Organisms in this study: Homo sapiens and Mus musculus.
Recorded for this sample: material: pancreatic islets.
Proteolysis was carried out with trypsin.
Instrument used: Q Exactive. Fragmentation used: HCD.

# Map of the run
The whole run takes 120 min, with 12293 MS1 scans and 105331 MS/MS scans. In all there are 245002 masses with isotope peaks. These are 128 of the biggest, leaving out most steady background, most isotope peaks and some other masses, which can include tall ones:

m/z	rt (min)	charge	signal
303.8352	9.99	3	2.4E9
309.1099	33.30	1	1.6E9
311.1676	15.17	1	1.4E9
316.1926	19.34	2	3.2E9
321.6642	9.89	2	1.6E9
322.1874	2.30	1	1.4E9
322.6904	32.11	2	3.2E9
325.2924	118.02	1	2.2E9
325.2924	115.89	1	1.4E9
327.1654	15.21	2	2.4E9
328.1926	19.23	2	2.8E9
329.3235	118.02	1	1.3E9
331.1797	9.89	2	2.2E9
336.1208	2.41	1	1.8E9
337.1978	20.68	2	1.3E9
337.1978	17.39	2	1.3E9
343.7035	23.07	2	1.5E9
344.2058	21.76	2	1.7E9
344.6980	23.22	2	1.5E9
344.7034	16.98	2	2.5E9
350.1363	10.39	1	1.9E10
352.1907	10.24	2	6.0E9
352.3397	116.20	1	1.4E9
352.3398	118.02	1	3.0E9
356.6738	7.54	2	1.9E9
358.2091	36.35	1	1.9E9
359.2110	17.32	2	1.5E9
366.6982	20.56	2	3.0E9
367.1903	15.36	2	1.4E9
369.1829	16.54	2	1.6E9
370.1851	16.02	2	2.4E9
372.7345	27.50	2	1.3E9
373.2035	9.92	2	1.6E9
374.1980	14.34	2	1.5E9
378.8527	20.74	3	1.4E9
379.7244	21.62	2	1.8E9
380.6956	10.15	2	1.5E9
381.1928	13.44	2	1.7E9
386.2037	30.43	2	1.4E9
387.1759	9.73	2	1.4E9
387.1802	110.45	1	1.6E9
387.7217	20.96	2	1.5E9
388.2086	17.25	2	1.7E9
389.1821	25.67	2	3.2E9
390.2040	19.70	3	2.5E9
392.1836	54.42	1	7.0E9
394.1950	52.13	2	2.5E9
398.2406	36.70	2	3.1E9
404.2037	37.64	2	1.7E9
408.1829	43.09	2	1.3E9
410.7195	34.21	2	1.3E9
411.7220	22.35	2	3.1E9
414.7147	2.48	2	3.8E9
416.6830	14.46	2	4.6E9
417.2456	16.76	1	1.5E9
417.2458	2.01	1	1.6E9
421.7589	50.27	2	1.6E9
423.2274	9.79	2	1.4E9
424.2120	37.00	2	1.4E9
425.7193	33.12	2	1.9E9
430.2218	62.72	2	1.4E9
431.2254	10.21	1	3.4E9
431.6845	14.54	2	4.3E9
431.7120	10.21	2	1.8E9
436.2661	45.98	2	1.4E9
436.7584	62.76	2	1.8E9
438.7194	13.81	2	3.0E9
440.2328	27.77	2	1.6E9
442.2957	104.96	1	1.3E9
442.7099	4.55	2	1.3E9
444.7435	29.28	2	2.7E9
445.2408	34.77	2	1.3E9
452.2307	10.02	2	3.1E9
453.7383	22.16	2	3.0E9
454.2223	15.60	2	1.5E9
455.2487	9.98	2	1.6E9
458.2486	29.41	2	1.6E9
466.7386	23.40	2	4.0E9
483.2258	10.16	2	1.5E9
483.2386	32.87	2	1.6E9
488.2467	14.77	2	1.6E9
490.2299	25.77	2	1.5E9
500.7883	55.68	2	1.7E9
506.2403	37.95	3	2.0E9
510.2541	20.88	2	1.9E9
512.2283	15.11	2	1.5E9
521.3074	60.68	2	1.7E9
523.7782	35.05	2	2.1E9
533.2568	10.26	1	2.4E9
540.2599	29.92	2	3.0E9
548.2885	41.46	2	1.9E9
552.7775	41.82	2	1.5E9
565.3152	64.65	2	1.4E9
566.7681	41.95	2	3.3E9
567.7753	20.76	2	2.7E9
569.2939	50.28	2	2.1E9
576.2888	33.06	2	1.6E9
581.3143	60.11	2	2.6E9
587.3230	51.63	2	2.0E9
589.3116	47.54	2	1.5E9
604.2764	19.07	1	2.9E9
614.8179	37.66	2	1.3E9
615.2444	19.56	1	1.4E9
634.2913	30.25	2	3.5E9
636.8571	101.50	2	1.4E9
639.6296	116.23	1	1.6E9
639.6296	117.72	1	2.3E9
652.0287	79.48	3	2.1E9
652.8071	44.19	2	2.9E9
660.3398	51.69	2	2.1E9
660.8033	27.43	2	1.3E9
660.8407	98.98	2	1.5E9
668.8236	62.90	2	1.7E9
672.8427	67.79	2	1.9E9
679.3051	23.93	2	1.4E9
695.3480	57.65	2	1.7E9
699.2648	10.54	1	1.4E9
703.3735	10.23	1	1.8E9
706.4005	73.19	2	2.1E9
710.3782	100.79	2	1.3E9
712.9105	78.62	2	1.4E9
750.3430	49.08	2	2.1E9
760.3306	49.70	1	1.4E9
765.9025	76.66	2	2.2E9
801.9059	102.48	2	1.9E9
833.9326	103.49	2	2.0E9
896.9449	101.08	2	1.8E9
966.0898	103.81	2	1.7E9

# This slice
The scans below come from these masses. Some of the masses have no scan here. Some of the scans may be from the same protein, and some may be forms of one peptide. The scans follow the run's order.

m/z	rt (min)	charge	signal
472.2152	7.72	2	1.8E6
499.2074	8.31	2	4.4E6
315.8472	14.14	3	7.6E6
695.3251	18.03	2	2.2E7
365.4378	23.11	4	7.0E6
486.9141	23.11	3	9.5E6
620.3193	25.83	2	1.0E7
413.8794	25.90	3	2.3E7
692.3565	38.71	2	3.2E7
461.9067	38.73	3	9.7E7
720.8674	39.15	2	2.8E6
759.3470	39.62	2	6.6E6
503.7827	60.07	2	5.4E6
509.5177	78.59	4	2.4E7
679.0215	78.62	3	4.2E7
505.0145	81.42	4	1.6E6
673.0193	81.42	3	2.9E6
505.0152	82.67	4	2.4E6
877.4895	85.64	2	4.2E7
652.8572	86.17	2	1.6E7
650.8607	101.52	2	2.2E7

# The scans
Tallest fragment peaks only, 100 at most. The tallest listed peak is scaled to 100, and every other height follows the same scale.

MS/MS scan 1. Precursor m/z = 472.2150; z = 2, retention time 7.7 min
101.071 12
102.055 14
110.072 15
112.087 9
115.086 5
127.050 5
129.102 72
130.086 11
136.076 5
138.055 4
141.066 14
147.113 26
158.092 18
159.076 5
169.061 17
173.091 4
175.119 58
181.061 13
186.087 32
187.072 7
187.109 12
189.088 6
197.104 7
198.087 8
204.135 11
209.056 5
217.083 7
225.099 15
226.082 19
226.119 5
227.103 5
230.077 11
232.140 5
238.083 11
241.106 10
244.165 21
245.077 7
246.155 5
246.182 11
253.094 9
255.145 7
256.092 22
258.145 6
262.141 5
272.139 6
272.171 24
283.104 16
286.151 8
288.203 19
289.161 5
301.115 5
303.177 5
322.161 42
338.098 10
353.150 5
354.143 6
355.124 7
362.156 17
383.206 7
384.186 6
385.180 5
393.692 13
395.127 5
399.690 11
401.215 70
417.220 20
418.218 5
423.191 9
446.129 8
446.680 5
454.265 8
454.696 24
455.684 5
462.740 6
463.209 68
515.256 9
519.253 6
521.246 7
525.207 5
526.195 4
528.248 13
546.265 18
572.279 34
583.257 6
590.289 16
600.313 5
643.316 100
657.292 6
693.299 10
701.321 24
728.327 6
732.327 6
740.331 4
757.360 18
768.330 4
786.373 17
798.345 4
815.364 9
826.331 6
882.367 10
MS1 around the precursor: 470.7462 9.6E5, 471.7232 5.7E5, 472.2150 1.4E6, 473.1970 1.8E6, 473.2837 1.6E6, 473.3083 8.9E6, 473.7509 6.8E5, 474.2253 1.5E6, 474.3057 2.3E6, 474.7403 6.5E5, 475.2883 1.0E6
Fragment assignments: 175.119 = y1, 401.215 = y3, 515.256 = y4, 572.279 = y5, 701.321 = y6, 815.364 = y7, 158.092 = y1-NH3, 286.151 = y2-H2O, 383.206 = y3-H2O, 384.186 = y3-NH3, 798.345 = y7-NH3, 225.099 = b2-H2O, 226.082 = b2-NH3, 354.143 = b3-H2O, 355.124 = b3-NH3, 525.207 = b5-H2O, 526.195 = b5-NH3, 101.071 = a1, 463.209 = prec-H2O++, 283.104 = internal-NEG-H2O, 301.115 = internal-NEG, 102.055 = Imm-E, 112.087 = Imm-R-NH3
Proposed peptides: {"QNEGNPER": "99%"}
Probably mixed in: ANNPEQNR (2+), giving 186.087 = b2, 289.161 = y2, 417.220 = y3, 546.265 = y4, 643.316 = y5, 757.360 = y6, 768.330 = b7

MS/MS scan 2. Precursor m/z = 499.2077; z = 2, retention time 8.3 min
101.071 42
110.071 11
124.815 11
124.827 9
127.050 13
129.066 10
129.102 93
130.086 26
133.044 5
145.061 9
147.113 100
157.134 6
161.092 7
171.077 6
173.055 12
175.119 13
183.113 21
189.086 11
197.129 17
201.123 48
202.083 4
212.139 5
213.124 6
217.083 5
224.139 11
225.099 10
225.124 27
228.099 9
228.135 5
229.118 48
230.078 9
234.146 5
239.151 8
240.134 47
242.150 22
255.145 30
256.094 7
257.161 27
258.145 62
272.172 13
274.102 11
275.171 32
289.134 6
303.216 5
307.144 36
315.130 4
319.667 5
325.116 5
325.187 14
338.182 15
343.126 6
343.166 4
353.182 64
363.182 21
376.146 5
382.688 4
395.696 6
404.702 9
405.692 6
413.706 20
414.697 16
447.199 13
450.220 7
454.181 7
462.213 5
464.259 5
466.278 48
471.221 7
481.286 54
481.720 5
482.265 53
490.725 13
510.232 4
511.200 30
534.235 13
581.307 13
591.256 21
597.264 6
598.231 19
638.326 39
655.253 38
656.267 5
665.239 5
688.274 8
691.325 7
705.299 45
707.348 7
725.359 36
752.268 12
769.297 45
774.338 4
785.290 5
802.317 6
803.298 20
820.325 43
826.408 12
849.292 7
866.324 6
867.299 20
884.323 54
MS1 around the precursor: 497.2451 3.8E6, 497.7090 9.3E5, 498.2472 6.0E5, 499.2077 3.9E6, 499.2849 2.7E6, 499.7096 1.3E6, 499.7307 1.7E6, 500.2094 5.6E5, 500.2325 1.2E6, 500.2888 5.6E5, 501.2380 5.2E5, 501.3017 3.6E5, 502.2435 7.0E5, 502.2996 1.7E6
Fragment assignments: 147.113 = y1, 307.144 = y2, 454.181 = y3, 511.200 = y4, 598.231 = y5, 655.253 = y6, 769.297 = y7, 884.323 = y8, 229.118 = b2, 129.102 = y1-H2O, 130.086 = y1-NH3, 289.134 = y2-H2O, 447.199 = y4-CH4SO, 534.235 = y5-CH4SO, 591.256 = y6-CH4SO, 705.299 = y7-CH4SO, 752.268 = y7-NH3, 376.146 = y7-H2O++, 820.325 = y8-CH4SO, 867.299 = y8-NH3, 201.123 = a2, 202.083 = internal-GSG, 133.044 = Imm-C(cam)
Proposed peptides: {"IDNGSGM[Oxidation]C[Carbamidomethyl]K": "99%"}

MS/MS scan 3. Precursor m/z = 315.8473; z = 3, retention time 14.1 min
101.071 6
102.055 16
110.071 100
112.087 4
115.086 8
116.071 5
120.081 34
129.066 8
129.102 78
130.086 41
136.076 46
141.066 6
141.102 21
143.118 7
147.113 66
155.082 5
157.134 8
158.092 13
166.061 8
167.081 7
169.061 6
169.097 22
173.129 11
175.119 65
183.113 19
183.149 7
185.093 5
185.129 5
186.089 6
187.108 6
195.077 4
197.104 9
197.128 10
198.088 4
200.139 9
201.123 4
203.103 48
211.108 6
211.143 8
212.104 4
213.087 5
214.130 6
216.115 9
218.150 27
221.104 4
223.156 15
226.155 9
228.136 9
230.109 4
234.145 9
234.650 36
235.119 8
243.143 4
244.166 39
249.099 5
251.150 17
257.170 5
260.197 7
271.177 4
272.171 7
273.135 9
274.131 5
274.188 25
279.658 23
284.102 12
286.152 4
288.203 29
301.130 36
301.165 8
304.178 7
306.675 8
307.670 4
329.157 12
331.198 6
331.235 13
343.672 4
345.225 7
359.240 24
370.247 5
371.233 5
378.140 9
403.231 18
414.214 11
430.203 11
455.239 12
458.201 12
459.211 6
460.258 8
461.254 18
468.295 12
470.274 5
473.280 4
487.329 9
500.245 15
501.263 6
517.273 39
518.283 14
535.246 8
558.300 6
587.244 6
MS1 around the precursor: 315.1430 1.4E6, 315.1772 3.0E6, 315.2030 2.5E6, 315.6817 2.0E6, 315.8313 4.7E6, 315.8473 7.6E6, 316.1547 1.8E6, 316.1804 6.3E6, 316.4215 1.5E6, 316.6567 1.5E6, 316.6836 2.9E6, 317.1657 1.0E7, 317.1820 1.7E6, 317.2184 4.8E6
Fragment assignments: 147.113 = y1, 260.197 = y2, 487.329 = y4, 244.166 = y4++, 235.119 = b2, 459.211 = b4, 230.109 = b4++, 343.672 = b6++, 129.102 = y1-H2O, 130.086 = y1-NH3, 370.247 = y3-H2O, 371.233 = y3-NH3, 221.104 = b4-H2O++, 101.071 = Imm-Q, 110.071 = Imm-H
Proposed peptides: {"HPSHVQLK": "90%"}

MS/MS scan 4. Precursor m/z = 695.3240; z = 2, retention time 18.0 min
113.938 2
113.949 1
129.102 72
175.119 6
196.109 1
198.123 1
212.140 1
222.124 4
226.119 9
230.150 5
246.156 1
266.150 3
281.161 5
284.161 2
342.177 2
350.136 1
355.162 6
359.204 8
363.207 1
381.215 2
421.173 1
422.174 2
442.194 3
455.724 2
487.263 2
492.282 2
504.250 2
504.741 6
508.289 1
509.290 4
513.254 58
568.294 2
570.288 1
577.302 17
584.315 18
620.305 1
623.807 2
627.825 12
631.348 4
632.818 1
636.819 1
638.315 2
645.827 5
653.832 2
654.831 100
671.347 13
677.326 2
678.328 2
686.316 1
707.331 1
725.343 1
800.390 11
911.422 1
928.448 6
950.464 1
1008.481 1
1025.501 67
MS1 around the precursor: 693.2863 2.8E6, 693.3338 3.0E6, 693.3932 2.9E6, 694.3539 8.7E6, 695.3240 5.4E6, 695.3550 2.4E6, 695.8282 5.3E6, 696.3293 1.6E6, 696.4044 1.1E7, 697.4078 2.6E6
Fragment assignments: nothing assigned
Proposed peptides: no confident match

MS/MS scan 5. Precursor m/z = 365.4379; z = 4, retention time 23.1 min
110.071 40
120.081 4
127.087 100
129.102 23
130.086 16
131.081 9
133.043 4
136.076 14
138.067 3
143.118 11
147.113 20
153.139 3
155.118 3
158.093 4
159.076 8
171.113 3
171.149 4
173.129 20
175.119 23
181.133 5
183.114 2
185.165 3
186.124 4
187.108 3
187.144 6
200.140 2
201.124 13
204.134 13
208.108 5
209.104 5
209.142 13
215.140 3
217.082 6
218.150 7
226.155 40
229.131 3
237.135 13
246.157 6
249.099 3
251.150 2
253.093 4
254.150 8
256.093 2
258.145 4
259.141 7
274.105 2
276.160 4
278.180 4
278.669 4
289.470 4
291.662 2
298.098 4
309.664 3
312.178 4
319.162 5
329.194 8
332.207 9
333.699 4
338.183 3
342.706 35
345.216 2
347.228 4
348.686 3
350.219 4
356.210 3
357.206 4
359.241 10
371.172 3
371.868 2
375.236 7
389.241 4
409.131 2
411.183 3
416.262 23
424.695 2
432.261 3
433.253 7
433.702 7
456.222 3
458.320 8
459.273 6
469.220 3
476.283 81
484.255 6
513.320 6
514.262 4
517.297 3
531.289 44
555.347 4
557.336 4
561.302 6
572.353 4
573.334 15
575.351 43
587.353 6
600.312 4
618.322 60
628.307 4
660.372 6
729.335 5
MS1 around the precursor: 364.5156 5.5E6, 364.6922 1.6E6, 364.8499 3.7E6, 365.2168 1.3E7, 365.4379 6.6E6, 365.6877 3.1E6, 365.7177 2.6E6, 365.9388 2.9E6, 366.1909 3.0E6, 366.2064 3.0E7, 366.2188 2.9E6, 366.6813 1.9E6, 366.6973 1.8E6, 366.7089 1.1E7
Fragment assignments: 147.113 = y1, 204.134 = y2, 319.162 = y3, 456.222 = y4, 729.335 = y6, 433.702 = y7++, 289.470 = y7+++, 469.220 = y8++, 237.135 = b2, 350.219 = b3, 628.307 = b11++, 129.102 = y1-H2O, 130.086 = y1-NH3, 186.124 = y2-H2O, 187.108 = y2-NH3, 424.695 = y7-H2O++, 332.207 = b3-H2O, 433.253 = b4-H2O, 209.142 = a2, 110.071 = Imm-H, 133.043 = Imm-C(cam)
Proposed peptides: {"HVLTAAHC[Carbamidomethyl]IHDGK": "99%"}

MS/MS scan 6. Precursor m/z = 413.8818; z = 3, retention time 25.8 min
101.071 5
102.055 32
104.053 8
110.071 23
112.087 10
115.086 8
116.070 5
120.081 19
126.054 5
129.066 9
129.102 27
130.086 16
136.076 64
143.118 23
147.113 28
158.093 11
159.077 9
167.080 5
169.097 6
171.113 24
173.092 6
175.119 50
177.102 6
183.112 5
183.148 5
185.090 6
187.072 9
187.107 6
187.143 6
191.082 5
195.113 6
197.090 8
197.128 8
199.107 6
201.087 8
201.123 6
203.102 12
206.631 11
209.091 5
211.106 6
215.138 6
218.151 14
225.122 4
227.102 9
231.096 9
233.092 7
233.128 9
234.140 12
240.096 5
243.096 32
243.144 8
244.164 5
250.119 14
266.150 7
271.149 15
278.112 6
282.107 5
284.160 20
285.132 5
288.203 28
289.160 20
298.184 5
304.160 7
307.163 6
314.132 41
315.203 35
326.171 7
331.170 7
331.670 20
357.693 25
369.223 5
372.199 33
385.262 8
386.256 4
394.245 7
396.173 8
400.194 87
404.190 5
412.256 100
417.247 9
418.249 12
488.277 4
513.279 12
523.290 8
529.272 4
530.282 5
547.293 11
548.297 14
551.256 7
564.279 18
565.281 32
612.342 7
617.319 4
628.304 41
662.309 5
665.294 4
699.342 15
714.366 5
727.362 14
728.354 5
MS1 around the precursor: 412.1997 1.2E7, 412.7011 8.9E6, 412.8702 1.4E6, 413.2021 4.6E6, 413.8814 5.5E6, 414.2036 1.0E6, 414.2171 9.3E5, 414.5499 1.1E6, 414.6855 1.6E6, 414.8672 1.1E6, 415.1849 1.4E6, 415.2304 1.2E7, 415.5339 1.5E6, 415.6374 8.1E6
Fragment assignments: 147.113 = y1, 218.151 = y2, 315.203 = y3, 412.256 = y4, 206.631 = y4++, 727.362 = y7, 271.149 = b2, 400.194 = b3, 513.279 = b4, 628.304 = b5, 699.342 = b6, 129.102 = y1-H2O, 130.086 = y1-NH3, 201.123 = y2-NH3, 394.245 = y4-H2O, 523.290 = y5-H2O, 372.199 = a3, 266.150 = internal-PPA, 102.055 = Imm-E, 112.087 = Imm-R-NH3
Proposed peptides: {"RNEIDAEPPAK": "99%"}

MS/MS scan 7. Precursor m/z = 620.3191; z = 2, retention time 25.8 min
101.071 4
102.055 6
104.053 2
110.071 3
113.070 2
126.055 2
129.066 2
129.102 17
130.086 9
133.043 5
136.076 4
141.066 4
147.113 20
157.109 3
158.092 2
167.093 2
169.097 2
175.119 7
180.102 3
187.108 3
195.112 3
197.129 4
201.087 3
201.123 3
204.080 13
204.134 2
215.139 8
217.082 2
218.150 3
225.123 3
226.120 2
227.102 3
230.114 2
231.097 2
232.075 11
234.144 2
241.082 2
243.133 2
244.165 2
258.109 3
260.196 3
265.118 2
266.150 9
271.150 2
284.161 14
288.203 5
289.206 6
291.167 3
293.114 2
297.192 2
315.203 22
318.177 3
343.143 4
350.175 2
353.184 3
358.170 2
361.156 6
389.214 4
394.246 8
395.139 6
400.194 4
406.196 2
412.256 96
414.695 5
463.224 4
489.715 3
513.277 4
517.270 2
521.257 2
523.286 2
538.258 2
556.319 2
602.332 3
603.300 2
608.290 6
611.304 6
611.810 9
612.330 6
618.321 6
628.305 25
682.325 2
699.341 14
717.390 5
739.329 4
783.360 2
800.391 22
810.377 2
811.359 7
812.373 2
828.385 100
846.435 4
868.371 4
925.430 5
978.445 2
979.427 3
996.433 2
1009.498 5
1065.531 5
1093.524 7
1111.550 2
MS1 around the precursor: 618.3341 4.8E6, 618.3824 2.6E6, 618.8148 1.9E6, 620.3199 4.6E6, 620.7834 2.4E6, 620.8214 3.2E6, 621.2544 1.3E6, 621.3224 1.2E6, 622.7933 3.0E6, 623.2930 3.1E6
The same neutral mass as scan 6, at another charge and at about the same time. Shared peaks include scan 6's b3, b4, b5, b6, y1, y2, y3 and y4.
Fragment assignments: 147.113 = y1, 218.150 = y2, 315.203 = y3, 412.256 = y4, 612.330 = y6, 271.150 = b2, 400.194 = b3, 513.277 = b4, 628.305 = b5, 699.341 = b6, 350.175 = b6++, 828.385 = b7, 414.695 = b7++, 925.430 = b8, 463.224 = b8++, 1093.524 = b10, 129.102 = y1-H2O, 130.086 = y1-NH3, 201.123 = y2-NH3, 297.192 = y3-H2O, 394.246 = y4-H2O, 523.286 = y5-H2O, 1065.531 = y10-H2O, 810.377 = b7-H2O, 811.359 = b7-NH3, 538.258 = b10-H2O++, 800.391 = a7, 611.810 = prec-NH3++, 169.097 = internal-PA, 195.112 = internal-PP, 201.087 = internal-AE, 215.139 = internal-EI-CO, 225.123 = internal-EI-H2O, 227.102 = internal-EP, 243.133 = internal-EI, 266.150 = internal-PPA, 102.055 = Imm-E
Proposed peptides: {"RNEIDAEPPAK": "99%"}

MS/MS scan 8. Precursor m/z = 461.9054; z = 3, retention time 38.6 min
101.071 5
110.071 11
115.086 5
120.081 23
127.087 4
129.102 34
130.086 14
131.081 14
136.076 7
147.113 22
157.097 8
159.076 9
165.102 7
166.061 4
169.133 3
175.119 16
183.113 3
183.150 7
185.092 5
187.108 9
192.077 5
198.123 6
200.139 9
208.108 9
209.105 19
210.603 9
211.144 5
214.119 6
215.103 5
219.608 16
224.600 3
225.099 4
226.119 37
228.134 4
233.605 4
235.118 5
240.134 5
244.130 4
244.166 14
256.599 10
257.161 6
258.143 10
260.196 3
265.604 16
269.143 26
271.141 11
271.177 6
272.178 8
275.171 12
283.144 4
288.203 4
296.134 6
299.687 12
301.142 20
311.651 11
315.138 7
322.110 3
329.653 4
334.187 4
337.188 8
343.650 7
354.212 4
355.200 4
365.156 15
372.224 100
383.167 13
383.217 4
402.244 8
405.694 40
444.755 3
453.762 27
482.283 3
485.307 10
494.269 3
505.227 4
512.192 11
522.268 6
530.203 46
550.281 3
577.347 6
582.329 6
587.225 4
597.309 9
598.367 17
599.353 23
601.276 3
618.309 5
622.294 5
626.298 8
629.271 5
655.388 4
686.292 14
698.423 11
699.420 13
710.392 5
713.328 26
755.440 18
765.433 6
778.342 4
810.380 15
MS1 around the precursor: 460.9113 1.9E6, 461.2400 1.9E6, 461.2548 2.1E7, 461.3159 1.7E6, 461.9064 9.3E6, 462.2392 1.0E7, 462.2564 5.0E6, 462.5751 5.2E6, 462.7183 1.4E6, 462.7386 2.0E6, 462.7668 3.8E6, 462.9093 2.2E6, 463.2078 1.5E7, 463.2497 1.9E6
Fragment assignments: 147.113 = y1, 275.171 = y2, 372.224 = y3, 485.307 = y4, 599.353 = y5, 698.423 = y6, 755.440 = y7, 209.105 = b2, 296.134 = b3, 383.167 = b4, 530.203 = b5, 265.604 = b5++, 629.271 = b6, 315.138 = b6++, 686.292 = b7, 343.650 = b7++, 129.102 = y1-H2O, 130.086 = y1-NH3, 257.161 = y2-H2O, 258.143 = y2-NH3, 354.212 = y3-H2O, 355.200 = y3-NH3, 582.329 = y5-NH3, 365.156 = b4-H2O, 512.192 = b5-H2O, 256.599 = b5-H2O++, 622.294 = b7-CH4SO, 601.276 = a6, 271.141 = internal-GVN, 101.071 = Imm-Q, 110.071 = Imm-H
Proposed peptides: {"AHSSM[Oxidation]VGVNLPQK": "99%"}

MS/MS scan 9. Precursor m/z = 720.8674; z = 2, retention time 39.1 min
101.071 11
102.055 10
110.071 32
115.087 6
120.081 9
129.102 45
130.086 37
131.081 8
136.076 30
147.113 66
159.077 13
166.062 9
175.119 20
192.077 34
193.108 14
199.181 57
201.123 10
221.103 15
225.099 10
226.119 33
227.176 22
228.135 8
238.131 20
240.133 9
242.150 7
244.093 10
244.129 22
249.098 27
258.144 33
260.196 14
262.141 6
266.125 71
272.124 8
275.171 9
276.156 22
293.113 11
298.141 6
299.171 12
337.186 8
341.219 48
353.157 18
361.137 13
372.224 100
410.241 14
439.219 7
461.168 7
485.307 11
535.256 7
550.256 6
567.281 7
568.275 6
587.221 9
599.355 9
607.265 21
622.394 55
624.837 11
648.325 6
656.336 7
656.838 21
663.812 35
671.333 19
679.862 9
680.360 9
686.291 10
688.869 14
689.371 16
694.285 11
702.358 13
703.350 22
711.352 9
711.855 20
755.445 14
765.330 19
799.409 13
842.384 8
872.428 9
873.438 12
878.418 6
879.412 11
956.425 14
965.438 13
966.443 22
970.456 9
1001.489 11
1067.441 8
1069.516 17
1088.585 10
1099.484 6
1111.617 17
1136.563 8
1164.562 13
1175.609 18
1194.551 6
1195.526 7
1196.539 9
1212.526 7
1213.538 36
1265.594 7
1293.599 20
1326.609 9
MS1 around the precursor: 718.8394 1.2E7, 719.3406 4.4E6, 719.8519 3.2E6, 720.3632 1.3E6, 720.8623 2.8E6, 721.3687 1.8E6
Against scan 8, this peptide measures about 57.03 Da heavier. The peaks in common include that scan's y1, y2, y3, y4, y5 and y7. Shifted by that mass: scan 8's b2 to 266.125, b3 to 353.157, b5 to 587.221, b6 to 686.291.
Fragment assignments: 147.113 = y1, 275.171 = y2, 372.224 = y3, 485.307 = y4, 599.355 = y5, 755.445 = y7, 1088.585 = y10, 1175.609 = y11, 656.838 = y12++, 266.125 = b2, 353.157 = b3, 587.221 = b5, 686.291 = b6, 842.384 = b8, 956.425 = b9, 1069.516 = b10, 535.256 = b10++, 129.102 = y1-H2O, 130.086 = y1-NH3, 258.144 = y2-NH3, 1111.617 = y11-CH4SO, 624.837 = y12-CH4SO++, 648.325 = y12-NH3++, 101.071 = a1, 238.131 = a2, 688.869 = prec-CH4SO++, 711.855 = prec-H2O++, 110.071 = Imm-H, 689.371 = prec-CH4SO++ isotope
Proposed peptides: {"[Carbamidomethyl]-AHSSM[Oxidation]VGVNLPQK": "65%", "AH[Carbamidomethyl]SSM[Oxidation]VGVNLPQK": "10%", "none of these": "25%"}
The fragments leave the site open.

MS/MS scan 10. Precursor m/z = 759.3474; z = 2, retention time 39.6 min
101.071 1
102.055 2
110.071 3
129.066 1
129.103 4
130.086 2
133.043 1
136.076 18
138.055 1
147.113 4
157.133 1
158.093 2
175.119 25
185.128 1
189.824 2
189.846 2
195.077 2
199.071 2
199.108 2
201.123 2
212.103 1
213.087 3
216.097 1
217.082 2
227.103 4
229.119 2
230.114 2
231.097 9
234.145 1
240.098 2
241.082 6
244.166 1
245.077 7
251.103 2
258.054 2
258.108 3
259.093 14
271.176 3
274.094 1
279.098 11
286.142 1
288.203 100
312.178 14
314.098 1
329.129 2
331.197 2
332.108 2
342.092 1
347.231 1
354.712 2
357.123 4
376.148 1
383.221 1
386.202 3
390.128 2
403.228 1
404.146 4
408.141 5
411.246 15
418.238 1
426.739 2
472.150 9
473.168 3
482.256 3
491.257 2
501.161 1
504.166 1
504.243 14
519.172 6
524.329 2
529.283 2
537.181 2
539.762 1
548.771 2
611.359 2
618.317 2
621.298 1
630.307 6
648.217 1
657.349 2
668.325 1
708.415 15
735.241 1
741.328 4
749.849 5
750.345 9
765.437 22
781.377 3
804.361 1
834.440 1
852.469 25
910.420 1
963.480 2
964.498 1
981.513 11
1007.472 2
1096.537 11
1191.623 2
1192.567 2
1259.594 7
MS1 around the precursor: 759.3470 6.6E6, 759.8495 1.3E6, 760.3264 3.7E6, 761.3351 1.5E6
Fragment assignments: 175.119 = y1, 312.178 = y2, 411.246 = y3, 524.329 = y4, 611.359 = y5, 708.415 = y6, 354.712 = y6++, 765.437 = y7, 383.221 = y7++, 852.469 = y8, 426.739 = y8++, 981.513 = y9, 491.257 = y9++, 1096.537 = y10, 548.771 = y10++, 1259.594 = y11, 630.307 = y11++, 259.093 = b2, 537.181 = b4, 158.093 = y1-NH3, 482.256 = y9-H2O++, 539.762 = y10-H2O++, 621.298 = y11-H2O++, 241.082 = b2-H2O, 404.146 = b3-H2O, 519.172 = b4-H2O, 648.217 = b5-H2O, 735.241 = b6-H2O, 102.055 = a1, 231.097 = a2, 750.345 = prec-H2O++, 199.071 = internal-ES-H2O, 201.123 = internal-SI, 217.082 = internal-ES, 245.077 = internal-DE, 251.103 = internal-YD-CO, 279.098 = internal-YD, 314.098 = internal-DES-H2O, 332.108 = internal-DES, 390.128 = internal-EYD-H2O, 408.141 = internal-EYD, 110.071 = Imm-H, 136.076 = Imm-Y
Proposed peptides: {"Q[Deamidated]EYDESGPSIVHR": "99%"}

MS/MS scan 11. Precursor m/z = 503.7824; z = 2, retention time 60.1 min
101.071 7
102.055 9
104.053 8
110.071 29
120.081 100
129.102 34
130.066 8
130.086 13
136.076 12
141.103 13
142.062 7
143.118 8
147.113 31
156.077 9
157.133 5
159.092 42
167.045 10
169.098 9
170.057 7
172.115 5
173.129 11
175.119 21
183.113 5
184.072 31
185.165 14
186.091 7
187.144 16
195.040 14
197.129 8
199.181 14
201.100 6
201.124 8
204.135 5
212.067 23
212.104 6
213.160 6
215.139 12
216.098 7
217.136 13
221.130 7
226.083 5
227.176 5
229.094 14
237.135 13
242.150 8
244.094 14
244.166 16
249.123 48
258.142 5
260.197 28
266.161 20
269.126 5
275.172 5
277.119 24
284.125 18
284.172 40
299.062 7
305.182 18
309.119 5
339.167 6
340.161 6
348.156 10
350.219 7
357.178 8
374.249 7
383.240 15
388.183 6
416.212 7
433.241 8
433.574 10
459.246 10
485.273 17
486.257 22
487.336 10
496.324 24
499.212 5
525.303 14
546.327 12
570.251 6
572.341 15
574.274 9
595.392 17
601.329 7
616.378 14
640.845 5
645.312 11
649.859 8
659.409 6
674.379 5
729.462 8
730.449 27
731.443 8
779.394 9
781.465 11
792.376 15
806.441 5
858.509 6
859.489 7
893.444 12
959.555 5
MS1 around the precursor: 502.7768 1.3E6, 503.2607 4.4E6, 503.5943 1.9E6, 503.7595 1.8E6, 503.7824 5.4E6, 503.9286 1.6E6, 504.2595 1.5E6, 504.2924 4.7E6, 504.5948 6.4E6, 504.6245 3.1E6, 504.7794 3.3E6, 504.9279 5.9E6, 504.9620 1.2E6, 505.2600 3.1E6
Fragment assignments: 147.113 = y1, 204.135 = y2, 305.182 = y3, 433.241 = y4, 546.327 = y5, 659.409 = y6, 730.449 = y7, 859.489 = y8, 277.119 = b2, 348.156 = b3, 129.102 = y1-H2O, 130.086 = y1-NH3, 416.212 = y4-NH3, 249.123 = a2, 101.071 = Imm-Q, 102.055 = Imm-E, 120.081 = Imm-F
Proposed peptides: {"FEALLQTGK": "99%"}

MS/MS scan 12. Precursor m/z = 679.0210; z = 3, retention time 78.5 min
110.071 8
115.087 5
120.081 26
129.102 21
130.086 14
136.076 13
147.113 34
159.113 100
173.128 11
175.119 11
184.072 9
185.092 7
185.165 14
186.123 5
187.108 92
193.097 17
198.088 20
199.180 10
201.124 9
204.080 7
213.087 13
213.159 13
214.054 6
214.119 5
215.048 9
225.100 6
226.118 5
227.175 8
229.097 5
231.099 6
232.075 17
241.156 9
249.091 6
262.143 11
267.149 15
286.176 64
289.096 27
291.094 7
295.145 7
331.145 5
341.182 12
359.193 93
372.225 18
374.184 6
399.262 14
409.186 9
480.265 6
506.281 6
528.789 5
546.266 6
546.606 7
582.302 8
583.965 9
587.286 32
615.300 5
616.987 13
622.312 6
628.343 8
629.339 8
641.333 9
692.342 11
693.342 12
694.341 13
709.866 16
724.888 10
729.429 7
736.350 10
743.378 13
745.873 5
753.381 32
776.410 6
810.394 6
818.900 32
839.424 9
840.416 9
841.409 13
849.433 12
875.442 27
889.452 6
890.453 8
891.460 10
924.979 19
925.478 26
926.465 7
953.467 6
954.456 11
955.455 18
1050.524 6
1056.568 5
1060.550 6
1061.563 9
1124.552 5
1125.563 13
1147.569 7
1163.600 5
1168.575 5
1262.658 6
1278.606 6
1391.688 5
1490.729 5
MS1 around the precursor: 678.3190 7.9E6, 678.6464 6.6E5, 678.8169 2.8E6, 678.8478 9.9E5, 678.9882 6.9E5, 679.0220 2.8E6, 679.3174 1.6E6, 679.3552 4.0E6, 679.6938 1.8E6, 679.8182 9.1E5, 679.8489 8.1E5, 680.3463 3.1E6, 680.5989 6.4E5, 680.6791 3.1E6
Fragment assignments: 147.113 = y1, 262.143 = y2, 359.193 = y3, 587.286 = y5, 743.378 = y7, 955.455 = y9, 1168.575 = y11, 641.333 = y12++, 709.866 = y13++, 753.381 = y14++, 818.900 = y15++, 875.442 = y16++, 583.965 = y16+++, 924.979 = y17++, 616.987 = y17+++, 187.108 = b2, 286.176 = b3, 399.262 = b4, 724.888 = b14++, 129.102 = y1-H2O, 130.086 = y1-NH3, 341.182 = y3-H2O, 810.394 = y15-NH3++, 159.113 = a2, 185.092 = internal-PD-CO, 185.165 = internal-VL-CO, 213.087 = internal-PD, 213.159 = internal-VL, 225.100 = internal-SH, 110.071 = Imm-H, 925.478 = y17++ isotope
Proposed peptides: {"SVVLMSHLGRPDGVPMPDK": "99%"}

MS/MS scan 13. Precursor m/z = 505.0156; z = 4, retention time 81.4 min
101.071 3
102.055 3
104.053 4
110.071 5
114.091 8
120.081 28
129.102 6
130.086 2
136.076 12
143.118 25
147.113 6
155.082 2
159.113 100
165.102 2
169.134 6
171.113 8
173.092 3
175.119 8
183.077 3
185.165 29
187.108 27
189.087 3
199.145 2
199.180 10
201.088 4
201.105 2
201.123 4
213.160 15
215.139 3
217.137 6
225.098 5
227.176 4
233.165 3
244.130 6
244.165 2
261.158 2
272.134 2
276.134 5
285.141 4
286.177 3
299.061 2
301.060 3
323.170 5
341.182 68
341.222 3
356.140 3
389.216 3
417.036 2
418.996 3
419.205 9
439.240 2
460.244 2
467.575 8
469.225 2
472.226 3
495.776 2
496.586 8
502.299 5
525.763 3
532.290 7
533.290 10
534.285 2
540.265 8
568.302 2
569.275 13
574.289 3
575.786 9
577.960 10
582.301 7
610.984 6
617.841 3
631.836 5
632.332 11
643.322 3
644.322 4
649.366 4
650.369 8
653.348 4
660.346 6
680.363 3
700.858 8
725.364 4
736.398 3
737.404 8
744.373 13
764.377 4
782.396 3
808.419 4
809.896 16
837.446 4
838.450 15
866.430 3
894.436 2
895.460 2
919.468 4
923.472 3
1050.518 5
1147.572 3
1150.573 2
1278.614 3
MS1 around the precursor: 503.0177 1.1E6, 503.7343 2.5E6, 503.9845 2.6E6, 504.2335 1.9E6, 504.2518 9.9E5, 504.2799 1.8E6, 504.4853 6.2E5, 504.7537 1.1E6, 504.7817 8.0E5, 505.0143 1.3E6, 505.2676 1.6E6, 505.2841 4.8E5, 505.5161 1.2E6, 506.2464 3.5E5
Compared with scan 12, the neutral mass is about 18.01 Da lighter. The peaks in common include that scan's b2, b3 and y1. Shifted by that mass: that scan's y2 to 244.130, y3 to 341.182, y5 to 569.275, y7 to 725.364, y11 to 1150.573.
Fragment assignments: 147.113 = y1, 244.130 = y2, 341.182 = y3, 472.226 = y4, 569.275 = y5, 285.141 = y5++, 725.364 = y7, 469.225 = y9++, 1150.573 = y11, 575.786 = y11++, 632.332 = y12++, 700.858 = y13++, 467.575 = y13+++, 744.373 = y14++, 496.586 = y14+++, 809.896 = y15++, 540.265 = y15+++, 866.430 = y16++, 577.960 = y16+++, 610.984 = y17+++, 187.108 = b2, 286.177 = b3, 129.102 = y1-H2O, 130.086 = y1-NH3, 323.170 = y3-H2O, 276.134 = y5-H2O++, 532.290 = b10-NH3++, 159.113 = a2, 143.118 = internal-LG-CO, 171.113 = internal-LG, 185.165 = internal-VL-CO, 199.145 = internal-VV, 213.160 = internal-VL, 225.098 = internal-SH, 356.140 = internal-MSH, 104.053 = Imm-M, 110.071 = Imm-H
Proposed peptides: {"SVVLMSHLGRPDGVPMPD[Dehydrated]K": "90%"}

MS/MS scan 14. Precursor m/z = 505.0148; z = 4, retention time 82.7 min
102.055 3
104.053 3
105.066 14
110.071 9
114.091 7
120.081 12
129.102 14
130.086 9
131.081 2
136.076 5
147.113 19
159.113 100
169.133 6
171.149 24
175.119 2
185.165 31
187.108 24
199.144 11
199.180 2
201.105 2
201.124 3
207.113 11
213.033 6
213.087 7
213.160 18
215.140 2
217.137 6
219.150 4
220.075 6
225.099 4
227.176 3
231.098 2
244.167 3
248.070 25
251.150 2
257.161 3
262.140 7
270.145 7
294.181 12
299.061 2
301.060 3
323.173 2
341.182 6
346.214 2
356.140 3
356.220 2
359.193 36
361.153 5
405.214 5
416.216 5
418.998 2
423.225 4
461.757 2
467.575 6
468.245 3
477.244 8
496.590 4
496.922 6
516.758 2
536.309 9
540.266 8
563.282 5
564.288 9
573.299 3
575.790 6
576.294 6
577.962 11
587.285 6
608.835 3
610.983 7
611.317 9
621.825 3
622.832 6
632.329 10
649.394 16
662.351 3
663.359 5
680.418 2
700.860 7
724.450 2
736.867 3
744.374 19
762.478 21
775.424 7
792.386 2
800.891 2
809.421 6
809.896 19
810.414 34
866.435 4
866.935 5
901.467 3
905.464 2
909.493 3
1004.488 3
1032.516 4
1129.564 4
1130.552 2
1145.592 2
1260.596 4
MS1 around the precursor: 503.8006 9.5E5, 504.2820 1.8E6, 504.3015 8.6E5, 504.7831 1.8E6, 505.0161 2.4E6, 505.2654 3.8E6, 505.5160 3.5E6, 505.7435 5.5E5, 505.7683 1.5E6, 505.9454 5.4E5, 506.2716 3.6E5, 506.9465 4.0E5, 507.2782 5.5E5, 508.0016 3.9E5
The same precursor as scan 13. A modification may sit on another residue here, which would move the fragments between the two sites. The peaks in common include scan 13's y13+++, y14++, y14+++, y15++, y15+++, y16++, y16+++ and y17+++.
Fragment assignments: 147.113 = y1, 262.140 = y2, 359.193 = y3, 587.285 = y5, 575.790 = y11++, 632.329 = y12++, 700.860 = y13++, 467.575 = y13+++, 744.374 = y14++, 496.590 = y14+++, 809.896 = y15++, 540.266 = y15+++, 866.435 = y16++, 577.962 = y16+++, 610.983 = y17+++, 187.108 = b2, 129.102 = y1-H2O, 130.086 = y1-NH3, 341.182 = y3-H2O, 800.891 = y15-H2O++, 159.113 = a2, 356.140 = internal-MSH, 104.053 = Imm-M, 110.071 = Imm-H, 496.922 = y14+++ isotope, 576.294 = y11++ isotope, 611.317 = y17+++ isotope, 866.935 = y16++ isotope
Proposed peptides: {"SVVLMSHLGRPD[Dehydrated]GVPMPDK": "80%", "none of these": "20%"}

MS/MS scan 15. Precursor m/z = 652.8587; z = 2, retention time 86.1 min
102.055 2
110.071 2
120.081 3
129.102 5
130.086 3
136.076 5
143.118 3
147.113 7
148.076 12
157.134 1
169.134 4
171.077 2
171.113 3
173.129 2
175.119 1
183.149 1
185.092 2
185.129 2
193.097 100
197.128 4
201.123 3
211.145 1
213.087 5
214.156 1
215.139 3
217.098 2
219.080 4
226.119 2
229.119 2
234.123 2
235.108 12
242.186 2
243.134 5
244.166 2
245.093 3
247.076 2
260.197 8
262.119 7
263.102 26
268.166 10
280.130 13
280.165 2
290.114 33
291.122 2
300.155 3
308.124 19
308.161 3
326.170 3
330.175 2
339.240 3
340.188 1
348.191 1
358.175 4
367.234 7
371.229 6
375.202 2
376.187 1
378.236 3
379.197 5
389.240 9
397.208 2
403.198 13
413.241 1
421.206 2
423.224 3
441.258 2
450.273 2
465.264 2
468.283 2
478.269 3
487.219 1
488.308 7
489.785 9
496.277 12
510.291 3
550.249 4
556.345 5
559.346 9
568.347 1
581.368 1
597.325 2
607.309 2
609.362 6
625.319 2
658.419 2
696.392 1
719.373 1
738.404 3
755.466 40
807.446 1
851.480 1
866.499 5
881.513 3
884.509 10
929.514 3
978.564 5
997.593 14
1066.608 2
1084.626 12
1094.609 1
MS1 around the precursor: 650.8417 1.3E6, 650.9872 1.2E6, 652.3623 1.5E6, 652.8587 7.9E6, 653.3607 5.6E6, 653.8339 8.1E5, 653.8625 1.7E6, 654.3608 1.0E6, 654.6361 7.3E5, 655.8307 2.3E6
Fragment assignments: 147.113 = y1, 260.197 = y2, 389.240 = y3, 488.308 = y4, 559.346 = y5, 658.419 = y6, 755.466 = y7, 378.236 = y7++, 884.509 = y8, 997.593 = y9, 1084.626 = y10, 308.124 = b2, 421.206 = b3, 550.249 = b4, 129.102 = y1-H2O, 130.086 = y1-NH3, 242.186 = y2-H2O, 371.229 = y3-H2O, 866.499 = y8-H2O, 1066.608 = y10-H2O, 290.114 = b2-H2O, 403.198 = b3-H2O, 193.097 = a1, 280.130 = a2, 143.118 = internal-VA-CO, 169.134 = internal-PV-CO, 171.113 = internal-VA, 173.129 = internal-SL-CO, 197.128 = internal-PV, 201.123 = internal-SL, 215.139 = internal-LE-CO, 229.119 = internal-VE, 243.134 = internal-LE, 268.166 = internal-PVA, 300.155 = internal-AVE, 308.161 = internal-EPV-H2O, 326.170 = internal-EPV, 340.188 = internal-LEP, 367.234 = internal-PVAV, 397.208 = internal-EPVA, 413.241 = internal-AVEL, 496.277 = internal-PVAVE, 609.362 = internal-PVAVEL, 102.055 = Imm-E, 136.076 = Imm-Y
Proposed peptides: {"[Carbamidomethyl]-YSLEPVAVELK": "85%", "none of these": "15%"}

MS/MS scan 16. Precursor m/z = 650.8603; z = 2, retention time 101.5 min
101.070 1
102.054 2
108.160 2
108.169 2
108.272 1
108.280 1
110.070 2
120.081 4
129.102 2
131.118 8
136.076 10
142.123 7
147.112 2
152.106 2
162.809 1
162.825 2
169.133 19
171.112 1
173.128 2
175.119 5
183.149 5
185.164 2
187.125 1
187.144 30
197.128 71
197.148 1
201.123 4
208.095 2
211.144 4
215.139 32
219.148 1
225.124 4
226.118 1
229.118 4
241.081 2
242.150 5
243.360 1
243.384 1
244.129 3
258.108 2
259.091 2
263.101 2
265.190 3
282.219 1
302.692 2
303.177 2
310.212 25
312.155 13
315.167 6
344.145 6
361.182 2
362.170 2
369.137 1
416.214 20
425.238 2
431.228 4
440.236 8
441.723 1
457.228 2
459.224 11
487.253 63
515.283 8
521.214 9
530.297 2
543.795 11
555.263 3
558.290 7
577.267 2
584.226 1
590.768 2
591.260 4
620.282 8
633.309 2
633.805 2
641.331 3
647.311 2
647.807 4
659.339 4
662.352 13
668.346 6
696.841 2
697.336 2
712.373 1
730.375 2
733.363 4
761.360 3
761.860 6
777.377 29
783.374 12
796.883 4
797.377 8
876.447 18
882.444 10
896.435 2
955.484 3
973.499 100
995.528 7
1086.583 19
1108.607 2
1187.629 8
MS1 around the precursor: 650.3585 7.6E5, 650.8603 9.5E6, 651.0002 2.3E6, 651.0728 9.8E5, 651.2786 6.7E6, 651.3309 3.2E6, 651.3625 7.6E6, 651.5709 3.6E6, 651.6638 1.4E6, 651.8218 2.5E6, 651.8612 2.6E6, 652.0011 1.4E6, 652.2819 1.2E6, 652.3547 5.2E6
Fragment assignments: 147.112 = y1, 244.129 = y2, 315.167 = y3, 416.214 = y4, 515.283 = y5, 662.352 = y6, 777.377 = y7, 876.447 = y8, 973.499 = y9, 487.253 = y9++, 1086.583 = y10, 543.795 = y10++, 1187.629 = y11, 215.139 = b2, 129.102 = y1-H2O, 226.118 = y2-H2O, 955.484 = y9-H2O, 197.128 = b2-H2O, 310.212 = b3-H2O, 187.144 = a2, 173.128 = internal-VT-CO, 183.149 = internal-LP-CO, 201.123 = internal-VT, 211.144 = internal-LP, 263.101 = internal-DF, 312.155 = internal-PVD, 362.170 = internal-VDF, 425.238 = internal-LPVD, 459.224 = internal-PVDF, 558.290 = internal-PVDFV, 659.339 = internal-PVDFVT, 120.081 = Imm-F
Proposed peptides: {"ITLPVDFVTAD[Dehydrated]K": "90%"}

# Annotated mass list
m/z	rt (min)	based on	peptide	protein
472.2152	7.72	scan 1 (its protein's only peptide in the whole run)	QNEGNPER	PPHLN1 (rests on one peptide)
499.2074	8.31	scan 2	IDNGSGM[Oxidation]C[Carbamidomethyl]K	ACTG1 (or a close relative)
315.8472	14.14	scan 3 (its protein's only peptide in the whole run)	HPSHVQLK	MPPE1 (rests on one peptide)
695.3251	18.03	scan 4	no label	-
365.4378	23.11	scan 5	HVLTAAHC[Carbamidomethyl]IHDGK	PRSS23
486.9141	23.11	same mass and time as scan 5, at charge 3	HVLTAAHC[Carbamidomethyl]IHDGK	PRSS23
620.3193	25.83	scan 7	RNEIDAEPPAK	BRIX1
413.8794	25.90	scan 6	RNEIDAEPPAK	BRIX1
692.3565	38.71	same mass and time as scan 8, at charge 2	AHSSM[Oxidation]VGVNLPQK	PGK1
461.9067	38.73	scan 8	AHSSM[Oxidation]VGVNLPQK	PGK1
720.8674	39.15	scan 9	[Carbamidomethyl]-AHSSM[Oxidation]VGVNLPQK (uncertain)	PGK1, if the peptide is right
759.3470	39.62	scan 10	Q[Deamidated]EYDESGPSIVHR	ACTG1 (or a close relative)
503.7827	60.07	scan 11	FEALLQTGK	IRAK4
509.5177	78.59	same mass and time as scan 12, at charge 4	SVVLMSHLGRPDGVPMPDK	PGK1
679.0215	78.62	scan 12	SVVLMSHLGRPDGVPMPDK	PGK1
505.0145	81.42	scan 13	SVVLMSHLGRPDGVPMPD[Dehydrated]K	PGK1
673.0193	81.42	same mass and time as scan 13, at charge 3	SVVLMSHLGRPDGVPMPD[Dehydrated]K	PGK1
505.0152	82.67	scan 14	SVVLMSHLGRPD[Dehydrated]GVPMPDK (uncertain)	PGK1, if the peptide is right
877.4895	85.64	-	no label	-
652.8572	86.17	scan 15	[Carbamidomethyl]-YSLEPVAVELK	PGK1
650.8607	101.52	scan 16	ITLPVDFVTAD[Dehydrated]K	PGK1

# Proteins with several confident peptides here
- Scans 2 and 10: 2 peptides of Actin, cytoplasmic 2 (ACTG1, P63261). These scans cover residues 10-18 and 360-372 of its 375 residues. Each could also come from a close relative.
- Scans 8, 12, 13, 15 and 16: 4 peptides of Phosphoglycerate kinase 1 (PGK1, P00558). These scans cover residues 57-86, 172-184 and 280-291 of its 417 residues. Scans 9 and 14 may belong here too.